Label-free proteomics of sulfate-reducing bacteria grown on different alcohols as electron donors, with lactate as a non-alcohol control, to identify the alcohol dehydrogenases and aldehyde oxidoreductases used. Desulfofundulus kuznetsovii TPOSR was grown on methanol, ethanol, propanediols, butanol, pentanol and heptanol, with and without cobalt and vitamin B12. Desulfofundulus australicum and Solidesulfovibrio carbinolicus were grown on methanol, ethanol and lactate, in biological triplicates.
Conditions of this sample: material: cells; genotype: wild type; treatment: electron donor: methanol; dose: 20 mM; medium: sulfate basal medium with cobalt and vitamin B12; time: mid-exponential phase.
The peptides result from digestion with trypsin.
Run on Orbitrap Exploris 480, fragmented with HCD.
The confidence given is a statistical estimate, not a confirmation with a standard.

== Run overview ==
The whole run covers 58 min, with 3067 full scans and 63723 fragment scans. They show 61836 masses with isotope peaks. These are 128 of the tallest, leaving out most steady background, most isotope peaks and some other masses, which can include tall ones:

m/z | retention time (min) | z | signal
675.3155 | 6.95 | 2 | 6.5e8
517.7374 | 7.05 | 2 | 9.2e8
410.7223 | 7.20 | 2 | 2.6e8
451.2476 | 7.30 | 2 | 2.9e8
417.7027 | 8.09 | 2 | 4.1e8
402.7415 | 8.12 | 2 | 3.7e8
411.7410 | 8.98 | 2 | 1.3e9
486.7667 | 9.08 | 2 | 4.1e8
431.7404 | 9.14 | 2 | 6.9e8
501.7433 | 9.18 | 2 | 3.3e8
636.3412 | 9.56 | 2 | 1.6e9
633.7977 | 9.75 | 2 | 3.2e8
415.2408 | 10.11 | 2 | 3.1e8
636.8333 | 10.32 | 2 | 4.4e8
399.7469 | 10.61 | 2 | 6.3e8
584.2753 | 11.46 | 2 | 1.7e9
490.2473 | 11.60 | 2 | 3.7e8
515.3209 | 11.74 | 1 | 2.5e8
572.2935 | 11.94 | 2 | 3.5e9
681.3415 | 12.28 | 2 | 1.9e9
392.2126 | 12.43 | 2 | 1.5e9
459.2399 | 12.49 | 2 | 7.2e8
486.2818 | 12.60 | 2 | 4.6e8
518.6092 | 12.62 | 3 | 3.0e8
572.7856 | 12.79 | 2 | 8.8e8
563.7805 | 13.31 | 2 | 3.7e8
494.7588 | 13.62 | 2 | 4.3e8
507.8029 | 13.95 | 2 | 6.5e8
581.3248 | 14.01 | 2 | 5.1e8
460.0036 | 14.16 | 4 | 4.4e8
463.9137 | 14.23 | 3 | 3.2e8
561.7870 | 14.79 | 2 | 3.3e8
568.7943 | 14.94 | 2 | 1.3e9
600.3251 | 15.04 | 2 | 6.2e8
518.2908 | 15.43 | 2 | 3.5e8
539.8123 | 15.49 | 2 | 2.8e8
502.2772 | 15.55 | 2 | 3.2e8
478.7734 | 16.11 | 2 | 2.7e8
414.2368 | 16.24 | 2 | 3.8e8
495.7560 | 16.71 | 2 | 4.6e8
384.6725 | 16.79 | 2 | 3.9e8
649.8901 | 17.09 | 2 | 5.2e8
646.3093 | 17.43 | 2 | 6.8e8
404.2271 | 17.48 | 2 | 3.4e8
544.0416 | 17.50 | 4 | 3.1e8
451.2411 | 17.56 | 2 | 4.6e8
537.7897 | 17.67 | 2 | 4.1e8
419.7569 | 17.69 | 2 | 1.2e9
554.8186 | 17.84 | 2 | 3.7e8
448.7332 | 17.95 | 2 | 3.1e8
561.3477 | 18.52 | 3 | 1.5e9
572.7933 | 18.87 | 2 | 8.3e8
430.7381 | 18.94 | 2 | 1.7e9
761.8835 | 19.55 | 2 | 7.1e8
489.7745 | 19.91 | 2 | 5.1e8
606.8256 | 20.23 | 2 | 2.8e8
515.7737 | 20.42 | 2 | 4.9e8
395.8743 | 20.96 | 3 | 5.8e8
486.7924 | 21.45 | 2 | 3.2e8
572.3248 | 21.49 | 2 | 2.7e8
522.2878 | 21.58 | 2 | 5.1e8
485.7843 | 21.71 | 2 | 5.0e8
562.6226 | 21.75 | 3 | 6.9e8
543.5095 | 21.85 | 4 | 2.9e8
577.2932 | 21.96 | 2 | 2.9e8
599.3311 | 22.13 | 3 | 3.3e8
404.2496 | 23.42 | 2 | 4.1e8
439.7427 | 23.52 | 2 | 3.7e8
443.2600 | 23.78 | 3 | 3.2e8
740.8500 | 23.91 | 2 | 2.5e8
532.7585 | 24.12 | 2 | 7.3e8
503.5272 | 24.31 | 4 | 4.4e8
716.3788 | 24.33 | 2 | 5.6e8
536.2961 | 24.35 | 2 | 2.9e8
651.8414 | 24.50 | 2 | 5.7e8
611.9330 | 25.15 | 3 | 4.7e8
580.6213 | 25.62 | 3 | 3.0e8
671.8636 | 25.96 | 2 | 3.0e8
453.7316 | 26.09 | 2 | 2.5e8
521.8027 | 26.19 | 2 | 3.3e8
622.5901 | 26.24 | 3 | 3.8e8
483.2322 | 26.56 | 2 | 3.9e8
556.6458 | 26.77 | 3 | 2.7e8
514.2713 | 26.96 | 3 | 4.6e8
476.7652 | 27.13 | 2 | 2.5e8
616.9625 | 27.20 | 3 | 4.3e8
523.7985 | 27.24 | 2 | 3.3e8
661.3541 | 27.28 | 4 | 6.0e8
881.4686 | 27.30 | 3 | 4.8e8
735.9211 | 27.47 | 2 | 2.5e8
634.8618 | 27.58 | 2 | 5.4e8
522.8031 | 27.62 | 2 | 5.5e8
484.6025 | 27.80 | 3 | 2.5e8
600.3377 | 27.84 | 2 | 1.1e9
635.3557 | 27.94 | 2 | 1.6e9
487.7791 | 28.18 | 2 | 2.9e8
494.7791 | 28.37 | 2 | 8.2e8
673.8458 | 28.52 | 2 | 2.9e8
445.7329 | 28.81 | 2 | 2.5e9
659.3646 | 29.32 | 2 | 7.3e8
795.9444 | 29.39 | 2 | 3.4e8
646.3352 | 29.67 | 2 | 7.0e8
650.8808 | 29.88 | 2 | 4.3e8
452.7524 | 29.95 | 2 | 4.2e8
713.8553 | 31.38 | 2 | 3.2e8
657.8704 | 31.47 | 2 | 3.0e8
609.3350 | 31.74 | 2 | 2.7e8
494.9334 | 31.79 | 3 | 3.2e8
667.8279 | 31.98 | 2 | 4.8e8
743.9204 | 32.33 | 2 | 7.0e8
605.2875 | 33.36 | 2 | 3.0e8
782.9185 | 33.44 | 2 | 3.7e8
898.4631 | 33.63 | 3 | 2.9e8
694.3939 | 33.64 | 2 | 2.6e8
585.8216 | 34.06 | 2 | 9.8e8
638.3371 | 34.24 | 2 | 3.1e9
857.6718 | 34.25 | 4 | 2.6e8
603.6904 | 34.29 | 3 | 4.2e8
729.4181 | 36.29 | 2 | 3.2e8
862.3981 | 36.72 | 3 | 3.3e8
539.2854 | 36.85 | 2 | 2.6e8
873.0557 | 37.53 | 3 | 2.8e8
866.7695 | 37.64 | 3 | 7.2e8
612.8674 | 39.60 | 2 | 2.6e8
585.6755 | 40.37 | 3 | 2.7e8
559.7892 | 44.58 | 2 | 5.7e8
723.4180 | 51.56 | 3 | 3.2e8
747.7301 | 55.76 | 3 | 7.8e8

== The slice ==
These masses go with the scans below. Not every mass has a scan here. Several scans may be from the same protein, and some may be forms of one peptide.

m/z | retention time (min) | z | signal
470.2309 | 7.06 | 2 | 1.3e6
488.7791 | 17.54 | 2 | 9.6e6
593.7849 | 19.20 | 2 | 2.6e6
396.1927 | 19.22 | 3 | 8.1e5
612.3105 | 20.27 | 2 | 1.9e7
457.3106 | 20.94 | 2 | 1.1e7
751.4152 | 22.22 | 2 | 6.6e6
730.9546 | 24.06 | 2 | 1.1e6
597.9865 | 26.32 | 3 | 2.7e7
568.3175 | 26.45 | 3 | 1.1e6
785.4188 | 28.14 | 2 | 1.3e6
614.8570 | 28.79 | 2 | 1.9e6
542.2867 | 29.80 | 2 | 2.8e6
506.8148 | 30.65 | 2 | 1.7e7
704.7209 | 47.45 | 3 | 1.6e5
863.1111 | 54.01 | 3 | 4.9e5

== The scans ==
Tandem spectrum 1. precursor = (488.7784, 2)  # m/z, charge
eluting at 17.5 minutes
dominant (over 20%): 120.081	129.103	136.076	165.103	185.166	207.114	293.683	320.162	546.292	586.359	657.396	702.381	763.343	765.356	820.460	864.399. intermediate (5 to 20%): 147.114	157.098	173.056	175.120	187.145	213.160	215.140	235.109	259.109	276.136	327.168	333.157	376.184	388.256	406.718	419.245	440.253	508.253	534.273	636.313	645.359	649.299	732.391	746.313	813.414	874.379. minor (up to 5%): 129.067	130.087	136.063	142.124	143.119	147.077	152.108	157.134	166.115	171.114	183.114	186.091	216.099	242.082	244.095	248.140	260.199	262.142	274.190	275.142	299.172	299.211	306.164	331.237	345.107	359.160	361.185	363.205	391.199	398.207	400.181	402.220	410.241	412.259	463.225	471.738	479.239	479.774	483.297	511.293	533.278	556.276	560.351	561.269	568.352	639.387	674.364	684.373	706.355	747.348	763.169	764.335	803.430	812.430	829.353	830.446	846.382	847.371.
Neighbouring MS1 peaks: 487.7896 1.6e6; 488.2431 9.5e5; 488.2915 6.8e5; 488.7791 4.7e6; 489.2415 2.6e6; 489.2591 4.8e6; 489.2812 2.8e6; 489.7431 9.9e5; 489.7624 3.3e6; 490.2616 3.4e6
Interpreted peaks: 147.114 -> y1, 260.199 -> y2, 331.237 -> y3, 388.256 -> y4, 586.359 -> y6, 293.683 -> y6 2+, 657.396 -> y7, 820.460 -> y8, 157.098 -> b2, 320.162 -> b3, 391.199 -> b4, 830.446 -> b9, 130.087 -> y1-NH3, 568.352 -> y6-H2O, 639.387 -> y7-H2O, 803.430 -> y8-NH3, 402.220 -> y8-NH3 2+, 812.430 -> b9-H2O, 129.103 -> a2, 363.205 -> a4, 479.774 -> precursor-H2O 2+, 327.168 -> int(APTG), 440.253 -> int(PTGAI), 136.076 -> Imm-Y
Ranking:
1. GVYAPTGAIK | high, 99%
Protein: Uncharacterized protein (C3Y92_02860, A0A4P6HHJ1, Solidesulfovibrio carbinolicus)
Probable second peptide in the scan: LTNDDLMR/2 at m/z 489.24, with 175.120 -> y1, 215.140 -> b2, 419.245 -> y3, 534.273 -> y4, 649.299 -> y5, 763.343 -> y6, 864.399 -> y7

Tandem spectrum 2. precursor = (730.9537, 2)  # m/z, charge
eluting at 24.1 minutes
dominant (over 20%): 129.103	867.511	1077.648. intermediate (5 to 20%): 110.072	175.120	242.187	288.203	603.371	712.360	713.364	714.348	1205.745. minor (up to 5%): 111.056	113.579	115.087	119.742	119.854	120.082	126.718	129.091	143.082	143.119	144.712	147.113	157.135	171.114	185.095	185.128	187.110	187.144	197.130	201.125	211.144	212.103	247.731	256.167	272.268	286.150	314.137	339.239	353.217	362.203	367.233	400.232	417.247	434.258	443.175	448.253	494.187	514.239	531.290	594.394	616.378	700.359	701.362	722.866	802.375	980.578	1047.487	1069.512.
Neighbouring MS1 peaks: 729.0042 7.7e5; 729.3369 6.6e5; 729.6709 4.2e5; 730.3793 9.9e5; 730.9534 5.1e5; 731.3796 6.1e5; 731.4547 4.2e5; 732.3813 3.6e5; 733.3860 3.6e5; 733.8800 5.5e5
Interpreted peaks: 175.120 -> y1, 400.232 -> y3, 867.511 -> y8, 434.258 -> y8 2+, 980.578 -> y9, 1077.648 -> y10, 1205.745 -> y11, 603.371 -> y11 2+, 143.082 -> b2, 256.167 -> b3, 594.394 -> b6, 286.150 -> y2-NH3, 367.233 -> b4-NH3, 115.087 -> a2, 143.119 -> int(AV-CO), 157.135 -> int(AI-CO), 171.114 -> int(AV), 185.095 -> int(PS), 185.128 -> int(AI), 197.130 -> int(VP), 201.125 -> int(SI), 211.144 -> int(PI), 242.187 -> int(IK), 339.239 -> int(IKP)
Ranking:
1. AAIKPIPSIAVPQR | high, 99%
Protein: Chorismate synthase (aroC, A0A4P6HJH5, Solidesulfovibrio carbinolicus)

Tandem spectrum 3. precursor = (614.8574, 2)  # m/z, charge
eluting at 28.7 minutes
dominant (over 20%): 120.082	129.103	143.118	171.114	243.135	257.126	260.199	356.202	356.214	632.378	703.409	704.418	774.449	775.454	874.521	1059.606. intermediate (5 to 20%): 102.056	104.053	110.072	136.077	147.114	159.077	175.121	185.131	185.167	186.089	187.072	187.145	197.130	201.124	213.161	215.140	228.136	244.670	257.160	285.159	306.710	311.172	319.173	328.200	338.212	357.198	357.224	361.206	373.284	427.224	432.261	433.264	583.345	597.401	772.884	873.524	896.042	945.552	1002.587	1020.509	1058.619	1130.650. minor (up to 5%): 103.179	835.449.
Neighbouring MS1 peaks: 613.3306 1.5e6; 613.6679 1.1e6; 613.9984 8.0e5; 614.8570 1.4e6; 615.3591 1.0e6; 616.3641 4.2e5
Interpreted peaks: 175.121 -> y1, 319.173 -> y3, 432.261 -> y4, 632.378 -> y6, 703.409 -> y7, 774.449 -> y8, 873.524 -> y9, 171.114 -> b2, 228.136 -> b3, 285.159 -> b4, 143.118 -> a2, 186.089 -> int(AGG), 257.126 -> int(AGGA)
Ranking:
1. VAGGAVAASLLSGR | high, 99%
Protein: Chorismate synthase (aroC, A0A4P6HJH5, Solidesulfovibrio carbinolicus)

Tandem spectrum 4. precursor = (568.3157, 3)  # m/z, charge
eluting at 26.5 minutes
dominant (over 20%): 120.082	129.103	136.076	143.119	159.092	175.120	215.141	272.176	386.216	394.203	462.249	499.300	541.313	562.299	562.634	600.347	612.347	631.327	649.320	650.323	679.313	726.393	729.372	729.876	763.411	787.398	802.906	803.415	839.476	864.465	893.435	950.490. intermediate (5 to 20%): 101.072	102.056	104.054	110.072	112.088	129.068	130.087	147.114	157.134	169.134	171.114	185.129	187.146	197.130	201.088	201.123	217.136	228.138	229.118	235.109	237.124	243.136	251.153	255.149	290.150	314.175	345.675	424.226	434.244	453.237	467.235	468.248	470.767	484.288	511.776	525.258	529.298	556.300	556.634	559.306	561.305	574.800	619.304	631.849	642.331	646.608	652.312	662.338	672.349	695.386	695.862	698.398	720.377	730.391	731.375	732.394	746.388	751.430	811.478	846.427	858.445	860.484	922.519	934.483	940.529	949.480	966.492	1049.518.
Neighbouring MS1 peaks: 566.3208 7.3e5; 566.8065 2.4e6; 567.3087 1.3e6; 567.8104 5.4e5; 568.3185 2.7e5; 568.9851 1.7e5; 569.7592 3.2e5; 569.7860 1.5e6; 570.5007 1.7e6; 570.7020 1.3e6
Interpreted peaks: 175.120 -> y1, 272.176 -> y2, 386.216 -> y3, 499.300 -> y4, 600.347 -> y5, 763.411 -> y6, 864.465 -> y7, 484.288 -> b4, 541.313 -> b5, 612.347 -> b6, 726.393 -> b7, 839.476 -> b8, 940.529 -> b9, 470.767 -> b9 2+, 255.149 -> y2-NH3, 746.388 -> y6-NH3, 424.226 -> y7-NH3 2+, 922.519 -> b9-H2O, 462.249 -> b9-NH3 2+, 698.398 -> a7, 811.478 -> a8, 562.634 -> precursor-NH3 3+, 112.088 -> Imm-R-NH3, 136.076 -> Imm-Y
Ranking:
1. RVLDGANLTYTLNPR | high, 99%
Protein: Histidine--tRNA ligase (hisS, A0A4P6HG61, Solidesulfovibrio carbinolicus)

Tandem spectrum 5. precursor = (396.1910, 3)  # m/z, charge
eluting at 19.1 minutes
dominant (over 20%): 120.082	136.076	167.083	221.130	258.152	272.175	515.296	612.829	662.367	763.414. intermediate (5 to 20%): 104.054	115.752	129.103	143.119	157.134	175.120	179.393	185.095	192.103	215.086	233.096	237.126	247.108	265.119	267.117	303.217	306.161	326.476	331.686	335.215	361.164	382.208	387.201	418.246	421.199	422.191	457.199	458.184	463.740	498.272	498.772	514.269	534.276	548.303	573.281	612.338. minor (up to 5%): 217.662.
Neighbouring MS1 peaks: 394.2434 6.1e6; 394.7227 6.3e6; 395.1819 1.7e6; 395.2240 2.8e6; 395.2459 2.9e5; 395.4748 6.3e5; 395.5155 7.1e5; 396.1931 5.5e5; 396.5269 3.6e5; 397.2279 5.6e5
Interpreted peaks: 303.217 -> y2, 418.246 -> y3, 515.296 -> y4, 258.152 -> y4 2+, 662.367 -> y5, 331.686 -> y5 2+, 763.414 -> y6, 382.208 -> y6 2+, 463.740 -> y7 2+, 129.103 -> y1-H2O, 498.272 -> y4-NH3, 233.096 -> a2, 237.126 -> int(YT-CO), 247.108 -> int(YT-H2O), 265.119 -> int(YT), 104.054 -> Imm-M, 120.082 -> Imm-F, 136.076 -> Imm-Y
Ranking:
1. EMYTFPDRK | high, 99%
Protein: Histidine--tRNA ligase (hisS, A0A4P6HG61, Solidesulfovibrio carbinolicus)

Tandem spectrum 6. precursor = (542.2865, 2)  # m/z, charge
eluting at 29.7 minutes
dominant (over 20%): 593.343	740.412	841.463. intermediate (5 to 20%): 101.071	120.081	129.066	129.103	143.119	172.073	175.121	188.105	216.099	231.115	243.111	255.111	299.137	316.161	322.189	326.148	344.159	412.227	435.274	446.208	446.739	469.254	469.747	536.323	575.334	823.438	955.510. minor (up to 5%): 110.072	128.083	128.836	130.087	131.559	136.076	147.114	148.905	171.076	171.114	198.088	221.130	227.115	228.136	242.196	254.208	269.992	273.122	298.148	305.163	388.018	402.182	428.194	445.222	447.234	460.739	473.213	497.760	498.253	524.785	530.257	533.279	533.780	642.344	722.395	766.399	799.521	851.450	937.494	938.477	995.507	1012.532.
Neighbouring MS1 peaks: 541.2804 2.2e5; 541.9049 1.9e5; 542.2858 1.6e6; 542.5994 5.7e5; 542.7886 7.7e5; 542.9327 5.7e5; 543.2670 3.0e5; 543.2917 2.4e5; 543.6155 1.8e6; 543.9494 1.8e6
Interpreted peaks: 175.121 -> y1, 322.189 -> y2, 435.274 -> y3, 536.323 -> y4, 593.343 -> y5, 740.412 -> y6, 841.463 -> y7, 955.510 -> y8, 1012.532 -> y9, 129.066 -> b2, 243.111 -> b3, 344.159 -> b4, 305.163 -> y2-NH3, 575.334 -> y5-H2O, 722.395 -> y6-H2O, 823.438 -> y7-H2O, 412.227 -> y7-H2O 2+, 937.494 -> y8-H2O, 938.477 -> y8-NH3, 469.254 -> y8-H2O 2+, 469.747 -> y8-NH3 2+, 995.507 -> y9-NH3, 497.760 -> y9-H2O 2+, 498.253 -> y9-NH3 2+, 326.148 -> b4-H2O, 473.213 -> b5-H2O, 101.071 -> a2, 316.161 -> a4, 533.279 -> precursor-H2O 2+, 533.780 -> precursor-NH3 2+, 172.073 -> int(GN), 188.105 -> int(NT-CO), 198.088 -> int(NT-H2O), 216.099 -> int(NT), 255.111 -> int(GNT-H2O), 273.122 -> int(GNT), 120.081 -> Imm-F
Ranking:
1. AGNTFGTIFR | high, 99%
Protein: Chorismate synthase (aroC, A0A4P6HJH5, Solidesulfovibrio carbinolicus)

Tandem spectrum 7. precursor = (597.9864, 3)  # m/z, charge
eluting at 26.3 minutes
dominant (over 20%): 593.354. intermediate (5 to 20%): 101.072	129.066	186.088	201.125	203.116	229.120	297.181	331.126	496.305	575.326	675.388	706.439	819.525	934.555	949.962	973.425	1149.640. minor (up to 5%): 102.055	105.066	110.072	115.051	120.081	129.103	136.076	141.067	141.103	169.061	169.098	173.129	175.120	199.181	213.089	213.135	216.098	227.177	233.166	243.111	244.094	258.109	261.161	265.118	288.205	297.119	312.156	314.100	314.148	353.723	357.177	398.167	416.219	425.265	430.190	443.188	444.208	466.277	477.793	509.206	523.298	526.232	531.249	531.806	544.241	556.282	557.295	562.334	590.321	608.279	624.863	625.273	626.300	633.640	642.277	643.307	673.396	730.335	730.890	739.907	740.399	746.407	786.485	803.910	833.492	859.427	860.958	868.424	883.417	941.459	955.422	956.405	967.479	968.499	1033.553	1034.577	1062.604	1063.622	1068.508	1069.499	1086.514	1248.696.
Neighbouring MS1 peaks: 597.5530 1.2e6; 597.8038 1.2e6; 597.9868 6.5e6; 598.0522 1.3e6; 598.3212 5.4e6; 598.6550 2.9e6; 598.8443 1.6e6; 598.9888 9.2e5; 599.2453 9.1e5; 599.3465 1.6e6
Interpreted peaks: 175.120 -> y1, 288.205 -> y2, 425.265 -> y3, 213.135 -> y3 2+, 496.305 -> y4, 593.354 -> y5, 297.181 -> y5 2+, 706.439 -> y6, 353.723 -> y6 2+, 819.525 -> y7, 934.555 -> y8, 1062.604 -> y9, 531.806 -> y9 2+, 1149.640 -> y10, 575.326 -> y10 2+, 1248.696 -> y11, 624.863 -> y11 2+, 675.388 -> y12 2+, 739.907 -> y13 2+, 860.958 -> y16 2+, 129.066 -> b2, 186.088 -> b3, 314.148 -> b4, 443.188 -> b5, 544.241 -> b6, 643.307 -> b7, 730.335 -> b8, 973.425 -> b10, 1086.514 -> b11, 523.298 -> y9-NH3 2+, 730.890 -> y13-H2O 2+, 297.119 -> b4-NH3, 526.232 -> b6-H2O, 955.422 -> b10-H2O, 956.405 -> b10-NH3, 1068.508 -> b11-H2O, 1069.499 -> b11-NH3, 101.072 -> a2, 115.051 -> int(GG), 141.103 -> int(PA-CO), 169.098 -> int(PA), 173.129 -> int(TV-CO), 199.181 -> int(LL-CO), 201.125 -> int(TV), 216.098 -> int(SQ), 227.177 -> int(LL), 229.120 -> int(DL), 243.111 -> int(GGQ), 244.094 -> int(QD), 258.109 -> int(QE), 331.126 -> int(SQD), 357.177 -> int(QDL), 416.219 -> int(TVSQ), 444.208 -> int(SQDL), 102.055 -> Imm-E, 110.072 -> Imm-H
Ranking:
1. AGGQETVSQDLLPAHLR | high, 99%
Protein: Histidine--tRNA ligase (hisS, A0A4P6HG61, Solidesulfovibrio carbinolicus)

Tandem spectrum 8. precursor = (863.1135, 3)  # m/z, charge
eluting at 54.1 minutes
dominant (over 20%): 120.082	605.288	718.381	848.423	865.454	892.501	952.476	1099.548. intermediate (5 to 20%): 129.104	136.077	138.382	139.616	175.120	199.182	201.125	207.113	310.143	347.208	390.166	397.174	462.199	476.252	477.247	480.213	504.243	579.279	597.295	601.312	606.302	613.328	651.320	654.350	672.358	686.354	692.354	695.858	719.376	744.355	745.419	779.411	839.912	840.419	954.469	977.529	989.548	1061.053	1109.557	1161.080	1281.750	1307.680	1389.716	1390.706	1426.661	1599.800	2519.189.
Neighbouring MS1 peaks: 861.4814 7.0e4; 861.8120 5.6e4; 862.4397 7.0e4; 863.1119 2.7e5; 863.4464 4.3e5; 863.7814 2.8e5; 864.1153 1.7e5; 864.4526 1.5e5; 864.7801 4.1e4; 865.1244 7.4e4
Interpreted peaks: 175.120 -> y1, 347.208 -> y3, 476.252 -> y4, 605.288 -> y5, 718.381 -> y6, 865.454 -> y7, 952.476 -> y8, 1099.548 -> y9, 848.423 -> y15 2+, 745.419 -> b7, 892.501 -> b8, 989.548 -> b9, 601.312 -> b11 2+, 1389.716 -> b13, 839.912 -> y15-NH3 2+, 686.354 -> b13-H2O 2+, 201.125 -> int(TV), 310.143 -> int(PPD), 397.174 -> int(PPDS), 597.295 -> int(PPDSTV), 120.082 -> Imm-F, 840.419 -> y15-NH3 2+ isotope
Ranking:
1. IKGFADLFPPDSTVFSFIEETAR | high, 98%
Protein: Histidine--tRNA ligase (hisS, A0A4P6HG61, Solidesulfovibrio carbinolicus)

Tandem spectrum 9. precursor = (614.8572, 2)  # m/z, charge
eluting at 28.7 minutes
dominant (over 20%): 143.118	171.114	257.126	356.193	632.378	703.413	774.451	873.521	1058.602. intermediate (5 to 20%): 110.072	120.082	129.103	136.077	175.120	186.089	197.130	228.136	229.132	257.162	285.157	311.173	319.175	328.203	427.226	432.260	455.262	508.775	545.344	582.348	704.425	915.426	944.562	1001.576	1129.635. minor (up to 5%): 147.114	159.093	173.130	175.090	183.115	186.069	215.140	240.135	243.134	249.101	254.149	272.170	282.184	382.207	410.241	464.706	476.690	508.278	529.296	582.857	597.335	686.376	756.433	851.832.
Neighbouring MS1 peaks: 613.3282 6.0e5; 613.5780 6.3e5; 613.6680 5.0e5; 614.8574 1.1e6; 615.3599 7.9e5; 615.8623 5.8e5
Same precursor as scan 3 and at about the same time. Recurring here: that scan's b4, y1, y3, y4, y6, y7, y8 and y9.
Interpreted peaks: 175.120 -> y1, 319.175 -> y3, 432.260 -> y4, 545.344 -> y5, 632.378 -> y6, 703.413 -> y7, 774.451 -> y8, 873.521 -> y9, 944.562 -> y10, 1001.576 -> y11, 1058.602 -> y12, 1129.635 -> y13, 171.114 -> b2, 228.136 -> b3, 285.157 -> b4, 356.193 -> b5, 455.262 -> b6, 597.335 -> b8, 756.433 -> y8-H2O, 143.118 -> a2, 257.162 -> a4, 328.203 -> a5, 186.089 -> int(AGG), 257.126 -> int(AGGA)
Ranking:
1. VAGGAVAASLLSGR | high, 99%
Protein: Chorismate synthase (aroC, A0A4P6HJH5, Solidesulfovibrio carbinolicus)

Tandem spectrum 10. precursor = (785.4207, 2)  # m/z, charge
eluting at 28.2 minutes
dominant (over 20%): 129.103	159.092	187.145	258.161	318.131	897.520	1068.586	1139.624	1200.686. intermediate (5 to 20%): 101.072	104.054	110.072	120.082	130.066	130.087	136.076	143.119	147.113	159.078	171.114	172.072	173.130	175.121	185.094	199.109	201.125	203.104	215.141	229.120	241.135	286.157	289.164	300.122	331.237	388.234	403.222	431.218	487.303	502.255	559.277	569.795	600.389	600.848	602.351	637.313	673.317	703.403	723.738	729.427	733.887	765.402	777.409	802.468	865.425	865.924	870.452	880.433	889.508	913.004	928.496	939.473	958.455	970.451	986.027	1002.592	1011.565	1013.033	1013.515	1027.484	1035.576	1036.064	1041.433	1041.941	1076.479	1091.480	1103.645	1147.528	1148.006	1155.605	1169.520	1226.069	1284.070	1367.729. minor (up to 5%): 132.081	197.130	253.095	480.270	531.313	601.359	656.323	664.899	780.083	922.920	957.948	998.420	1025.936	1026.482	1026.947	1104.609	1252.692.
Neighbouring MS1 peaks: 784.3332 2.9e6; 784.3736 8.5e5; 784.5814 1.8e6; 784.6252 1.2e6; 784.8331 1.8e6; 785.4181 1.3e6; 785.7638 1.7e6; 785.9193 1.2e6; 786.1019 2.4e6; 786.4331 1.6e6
Interpreted peaks: 175.121 -> y1, 289.164 -> y3, 388.234 -> y4, 487.303 -> y5, 600.389 -> y6, 729.427 -> y7, 897.520 -> y9, 1011.565 -> y10, 1068.586 -> y11, 1139.624 -> y12, 1252.692 -> y13, 1367.729 -> y14, 203.104 -> b2, 318.131 -> b3, 431.218 -> b4, 502.255 -> b5, 559.277 -> b6, 673.317 -> b7, 970.451 -> b10, 185.094 -> b2-H2O, 300.122 -> b3-H2O, 403.222 -> a4
Ranking:
1. TTDIAGNPAEIVVGGR | high, 99%
Protein: Chorismate synthase (aroC, A0A4P6HJH5, Solidesulfovibrio carbinolicus)

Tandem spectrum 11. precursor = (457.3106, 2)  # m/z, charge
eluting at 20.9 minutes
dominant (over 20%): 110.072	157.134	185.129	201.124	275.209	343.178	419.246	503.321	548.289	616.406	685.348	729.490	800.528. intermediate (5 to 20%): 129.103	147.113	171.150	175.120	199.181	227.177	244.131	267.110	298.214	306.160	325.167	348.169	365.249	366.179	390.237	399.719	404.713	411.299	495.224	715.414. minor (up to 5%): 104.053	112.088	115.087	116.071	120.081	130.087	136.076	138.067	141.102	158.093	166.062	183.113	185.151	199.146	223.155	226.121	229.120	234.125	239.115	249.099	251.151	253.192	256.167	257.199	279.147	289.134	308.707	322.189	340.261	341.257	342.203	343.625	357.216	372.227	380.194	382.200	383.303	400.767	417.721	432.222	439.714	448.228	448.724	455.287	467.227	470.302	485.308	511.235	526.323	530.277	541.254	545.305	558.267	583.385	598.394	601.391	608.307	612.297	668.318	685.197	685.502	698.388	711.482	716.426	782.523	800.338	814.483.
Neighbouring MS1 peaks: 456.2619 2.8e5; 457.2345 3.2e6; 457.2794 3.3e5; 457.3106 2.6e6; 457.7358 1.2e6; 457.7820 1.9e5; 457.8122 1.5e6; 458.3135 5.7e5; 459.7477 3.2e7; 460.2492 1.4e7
Interpreted peaks: 147.113 -> y1, 275.209 -> y2, 390.237 -> y3, 503.321 -> y4, 616.406 -> y5, 308.707 -> y5 2+, 729.490 -> y6, 365.249 -> y6 2+, 800.528 -> y7, 400.767 -> y7 2+, 185.129 -> b2, 298.214 -> b3, 411.299 -> b4, 129.103 -> y1-H2O, 130.087 -> y1-NH3, 257.199 -> y2-H2O, 372.227 -> y3-H2O, 485.308 -> y4-H2O, 598.394 -> y5-H2O, 711.482 -> y6-H2O, 782.523 -> y7-H2O, 157.134 -> a2, 383.303 -> a4, 340.261 -> int(LLI), 342.203 -> int(LID), 357.216 -> int(IDK), 455.287 -> int(LLID), 470.302 -> int(LIDK)
Ranking:
1. LALLIDKK | high, 99%
Protein: Histidine--tRNA ligase (hisS, A0A4P6HG61, Solidesulfovibrio carbinolicus)
Probable second peptide in the scan: DLHELMR/2 at m/z 457.24, with 175.120 -> y1, 229.120 -> b2, 306.160 -> y2, 366.179 -> b3, 419.246 -> y3, 495.224 -> b4, 548.289 -> y4, 608.307 -> b5, 685.348 -> y5

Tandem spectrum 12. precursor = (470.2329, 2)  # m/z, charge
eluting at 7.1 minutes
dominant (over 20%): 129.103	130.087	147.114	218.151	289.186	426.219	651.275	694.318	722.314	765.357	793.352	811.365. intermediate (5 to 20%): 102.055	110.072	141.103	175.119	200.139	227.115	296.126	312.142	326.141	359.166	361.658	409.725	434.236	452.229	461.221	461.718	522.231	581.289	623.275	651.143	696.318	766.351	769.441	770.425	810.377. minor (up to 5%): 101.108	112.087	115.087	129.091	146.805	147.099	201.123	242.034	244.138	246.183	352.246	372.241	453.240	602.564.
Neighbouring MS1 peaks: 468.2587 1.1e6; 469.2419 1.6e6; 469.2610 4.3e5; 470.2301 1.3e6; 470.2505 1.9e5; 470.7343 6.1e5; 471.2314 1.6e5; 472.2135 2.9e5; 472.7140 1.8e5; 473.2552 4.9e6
Interpreted peaks: 147.114 -> y1, 218.151 -> y2, 289.186 -> y3, 581.289 -> y5, 696.318 -> y6, 244.138 -> b2, 359.166 -> b3, 522.231 -> b4, 651.275 -> b5, 326.141 -> b5 2+, 722.314 -> b6, 361.658 -> b6 2+, 793.352 -> b7, 129.103 -> y1-H2O, 130.087 -> y1-NH3, 200.139 -> y2-H2O, 201.123 -> y2-NH3, 227.115 -> b2-NH3, 623.275 -> a5, 694.318 -> a6, 765.357 -> a7, 461.221 -> precursor-H2O 2+, 461.718 -> precursor-NH3 2+, 101.108 -> Imm-K, 102.055 -> Imm-E, 112.087 -> Imm-R-NH3
Ranking:
1. SRDYEAAK | high, 99%
Protein: Chorismate synthase (aroC, A0A4P6HJH5, Solidesulfovibrio carbinolicus)

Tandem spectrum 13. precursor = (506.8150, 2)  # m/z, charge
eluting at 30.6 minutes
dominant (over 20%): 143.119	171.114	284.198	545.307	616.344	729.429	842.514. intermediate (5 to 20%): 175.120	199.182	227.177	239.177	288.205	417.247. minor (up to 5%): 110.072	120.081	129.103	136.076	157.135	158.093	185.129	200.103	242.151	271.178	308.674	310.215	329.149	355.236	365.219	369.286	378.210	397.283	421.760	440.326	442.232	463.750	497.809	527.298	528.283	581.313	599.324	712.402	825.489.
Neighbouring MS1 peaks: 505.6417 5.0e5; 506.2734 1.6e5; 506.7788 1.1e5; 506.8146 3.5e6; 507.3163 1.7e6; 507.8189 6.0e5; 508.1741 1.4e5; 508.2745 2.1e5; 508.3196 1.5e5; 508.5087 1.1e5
Interpreted peaks: 175.120 -> y1, 288.205 -> y2, 417.247 -> y3, 545.307 -> y4, 616.344 -> y5, 308.674 -> y5 2+, 729.429 -> y6, 365.219 -> y6 2+, 842.514 -> y7, 421.760 -> y7 2+, 171.114 -> b2, 284.198 -> b3, 397.283 -> b4, 158.093 -> y1-NH3, 271.178 -> y2-NH3, 527.298 -> y4-H2O, 528.283 -> y4-NH3, 712.402 -> y6-NH3, 825.489 -> y7-NH3, 143.119 -> a2, 369.286 -> a4, 497.809 -> precursor-H2O 2+, 157.135 -> int(LA-CO), 185.129 -> int(LA), 199.182 -> int(LL-CO), 200.103 -> int(AQ), 227.177 -> int(LL), 329.149 -> int(AQE), 442.232 -> int(LAQE)
Ranking:
1. GLLLAQELR | high, 99%
Protein: Histidine--tRNA ligase (hisS, A0A4P6HG61, Solidesulfovibrio carbinolicus)

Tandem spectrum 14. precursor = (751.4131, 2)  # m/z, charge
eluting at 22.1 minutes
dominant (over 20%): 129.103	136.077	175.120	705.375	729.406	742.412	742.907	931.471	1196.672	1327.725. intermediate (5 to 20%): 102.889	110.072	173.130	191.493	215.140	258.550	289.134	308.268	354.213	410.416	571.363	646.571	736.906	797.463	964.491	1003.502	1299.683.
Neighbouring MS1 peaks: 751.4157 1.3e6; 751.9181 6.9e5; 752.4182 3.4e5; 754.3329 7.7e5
Interpreted peaks: 175.120 -> y1, 705.375 -> y7, 931.471 -> y9, 571.363 -> b5, 797.463 -> b7, 1196.672 -> b12, 1327.725 -> b13, 289.134 -> y2-NH3, 173.130 -> a2, 742.412 -> precursor-H2O 2+, 742.907 -> precursor-NH3 2+, 215.140 -> int(LT)
Ranking:
1. SLTLRPEATAGVMR | fairly high, 90%
Protein: Histidine--tRNA ligase (hisS, A0A4P6HG61, Solidesulfovibrio carbinolicus)

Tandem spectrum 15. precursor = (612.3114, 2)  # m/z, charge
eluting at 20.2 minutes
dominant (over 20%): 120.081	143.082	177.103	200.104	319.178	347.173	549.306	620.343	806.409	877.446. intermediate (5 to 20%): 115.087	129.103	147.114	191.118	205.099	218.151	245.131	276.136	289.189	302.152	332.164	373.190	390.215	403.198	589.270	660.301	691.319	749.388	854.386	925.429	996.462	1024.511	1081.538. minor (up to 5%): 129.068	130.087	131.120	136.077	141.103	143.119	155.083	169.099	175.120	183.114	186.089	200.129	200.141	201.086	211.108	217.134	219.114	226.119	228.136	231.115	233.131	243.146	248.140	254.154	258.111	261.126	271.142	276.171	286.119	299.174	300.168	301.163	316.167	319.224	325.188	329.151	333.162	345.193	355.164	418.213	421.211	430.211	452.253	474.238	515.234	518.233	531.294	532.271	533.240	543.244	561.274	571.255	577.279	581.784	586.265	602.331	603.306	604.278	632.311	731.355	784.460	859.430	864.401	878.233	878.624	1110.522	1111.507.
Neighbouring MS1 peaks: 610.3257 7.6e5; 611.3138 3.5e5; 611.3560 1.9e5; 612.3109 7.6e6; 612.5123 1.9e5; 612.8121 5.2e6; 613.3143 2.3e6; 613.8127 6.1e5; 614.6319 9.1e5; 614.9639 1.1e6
Interpreted peaks: 147.114 -> y1, 218.151 -> y2, 289.189 -> y3, 452.253 -> y4, 549.306 -> y5, 620.343 -> y6, 749.388 -> y7, 806.409 -> y8, 877.446 -> y9, 1024.511 -> y10, 1081.538 -> y11, 143.082 -> b2, 200.104 -> b3, 347.173 -> b4, 418.213 -> b5, 604.278 -> b7, 129.103 -> y1-H2O, 130.087 -> y1-NH3, 200.141 -> y2-H2O, 859.430 -> y9-H2O, 586.265 -> b7-H2O, 115.087 -> a2, 319.178 -> a4, 390.215 -> a5, 603.306 -> precursor-H2O 2+, 129.068 -> int(AG), 141.103 -> int(AP-CO), 169.099 -> int(AP), 177.103 -> int(GF-CO), 191.118 -> int(FA-CO), 201.086 -> int(EA), 205.099 -> int(GF), 219.114 -> int(FA), 233.131 -> int(PY-CO), 258.111 -> int(AGE), 261.126 -> int(PY), 276.136 -> int(AGF), 332.164 -> int(APY), 355.164 -> int(GEAP), 403.198 -> int(APYA), 120.081 -> Imm-F, 136.077 -> Imm-Y
Ranking:
1. AAGFAGEAPYAAK | high, 99%
Protein: Histidine--tRNA ligase (hisS, A0A4P6HG61, Solidesulfovibrio carbinolicus)

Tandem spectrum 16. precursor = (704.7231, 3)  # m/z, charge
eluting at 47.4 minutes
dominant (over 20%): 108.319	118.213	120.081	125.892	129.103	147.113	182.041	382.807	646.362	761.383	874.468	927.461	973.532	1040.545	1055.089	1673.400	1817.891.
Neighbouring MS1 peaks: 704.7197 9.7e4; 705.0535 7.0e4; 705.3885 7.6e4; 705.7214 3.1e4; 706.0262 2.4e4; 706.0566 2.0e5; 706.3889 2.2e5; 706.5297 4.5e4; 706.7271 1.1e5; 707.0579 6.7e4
Interpreted peaks: 761.383 -> y7, 874.468 -> y8, 973.532 -> y9, 927.461 -> b9, 1040.545 -> b10, 120.081 -> Imm-F
Ranking:
1. KAEPAPDFALVVLDATGLER | fairly high, 90%
Protein: Histidine--tRNA ligase (hisS, A0A4P6HG61, Solidesulfovibrio carbinolicus)

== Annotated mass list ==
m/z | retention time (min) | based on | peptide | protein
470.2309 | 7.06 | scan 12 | SRDYEAAK | aroC
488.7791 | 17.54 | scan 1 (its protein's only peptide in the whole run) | GVYAPTGAIK | Uncharacterized protein (A0A4P6HHJ1) (rests on one peptide)
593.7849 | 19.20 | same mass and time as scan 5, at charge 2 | EMYTFPDRK | hisS
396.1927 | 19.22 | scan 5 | EMYTFPDRK | hisS
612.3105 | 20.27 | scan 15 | AAGFAGEAPYAAK | hisS
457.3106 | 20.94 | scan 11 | LALLIDKK | hisS
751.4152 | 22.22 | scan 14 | SLTLRPEATAGVMR | hisS
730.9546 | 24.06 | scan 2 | AAIKPIPSIAVPQR | aroC
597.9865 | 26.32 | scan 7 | AGGQETVSQDLLPAHLR | hisS
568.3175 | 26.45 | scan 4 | RVLDGANLTYTLNPR | hisS
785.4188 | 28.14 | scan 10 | TTDIAGNPAEIVVGGR | aroC
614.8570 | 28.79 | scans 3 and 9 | VAGGAVAASLLSGR | aroC
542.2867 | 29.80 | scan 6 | AGNTFGTIFR | aroC
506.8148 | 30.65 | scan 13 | GLLLAQELR | hisS
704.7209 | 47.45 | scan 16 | KAEPAPDFALVVLDATGLER | hisS
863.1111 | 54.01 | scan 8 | IKGFADLFPPDSTVFSFIEETAR | hisS

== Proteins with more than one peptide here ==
- Scans 2, 3, 6, 9, 10 and 12: 5 peptides of Chorismate synthase (aroC, A0A4P6HJH5, Solidesulfovibrio carbinolicus). These scans cover residues 2-11, 93-100, 136-149 and 289-318 of its 357 residues.
- Scans 4, 5, 7, 8, 11, 13, 14, 15 and 16: 9 peptides of Histidine--tRNA ligase (hisS, A0A4P6HG61, Solidesulfovibrio carbinolicus). These scans cover residues 7-29, 65-73, 76-89, 241-255, 311-359 and 396-412 of its 421 residues.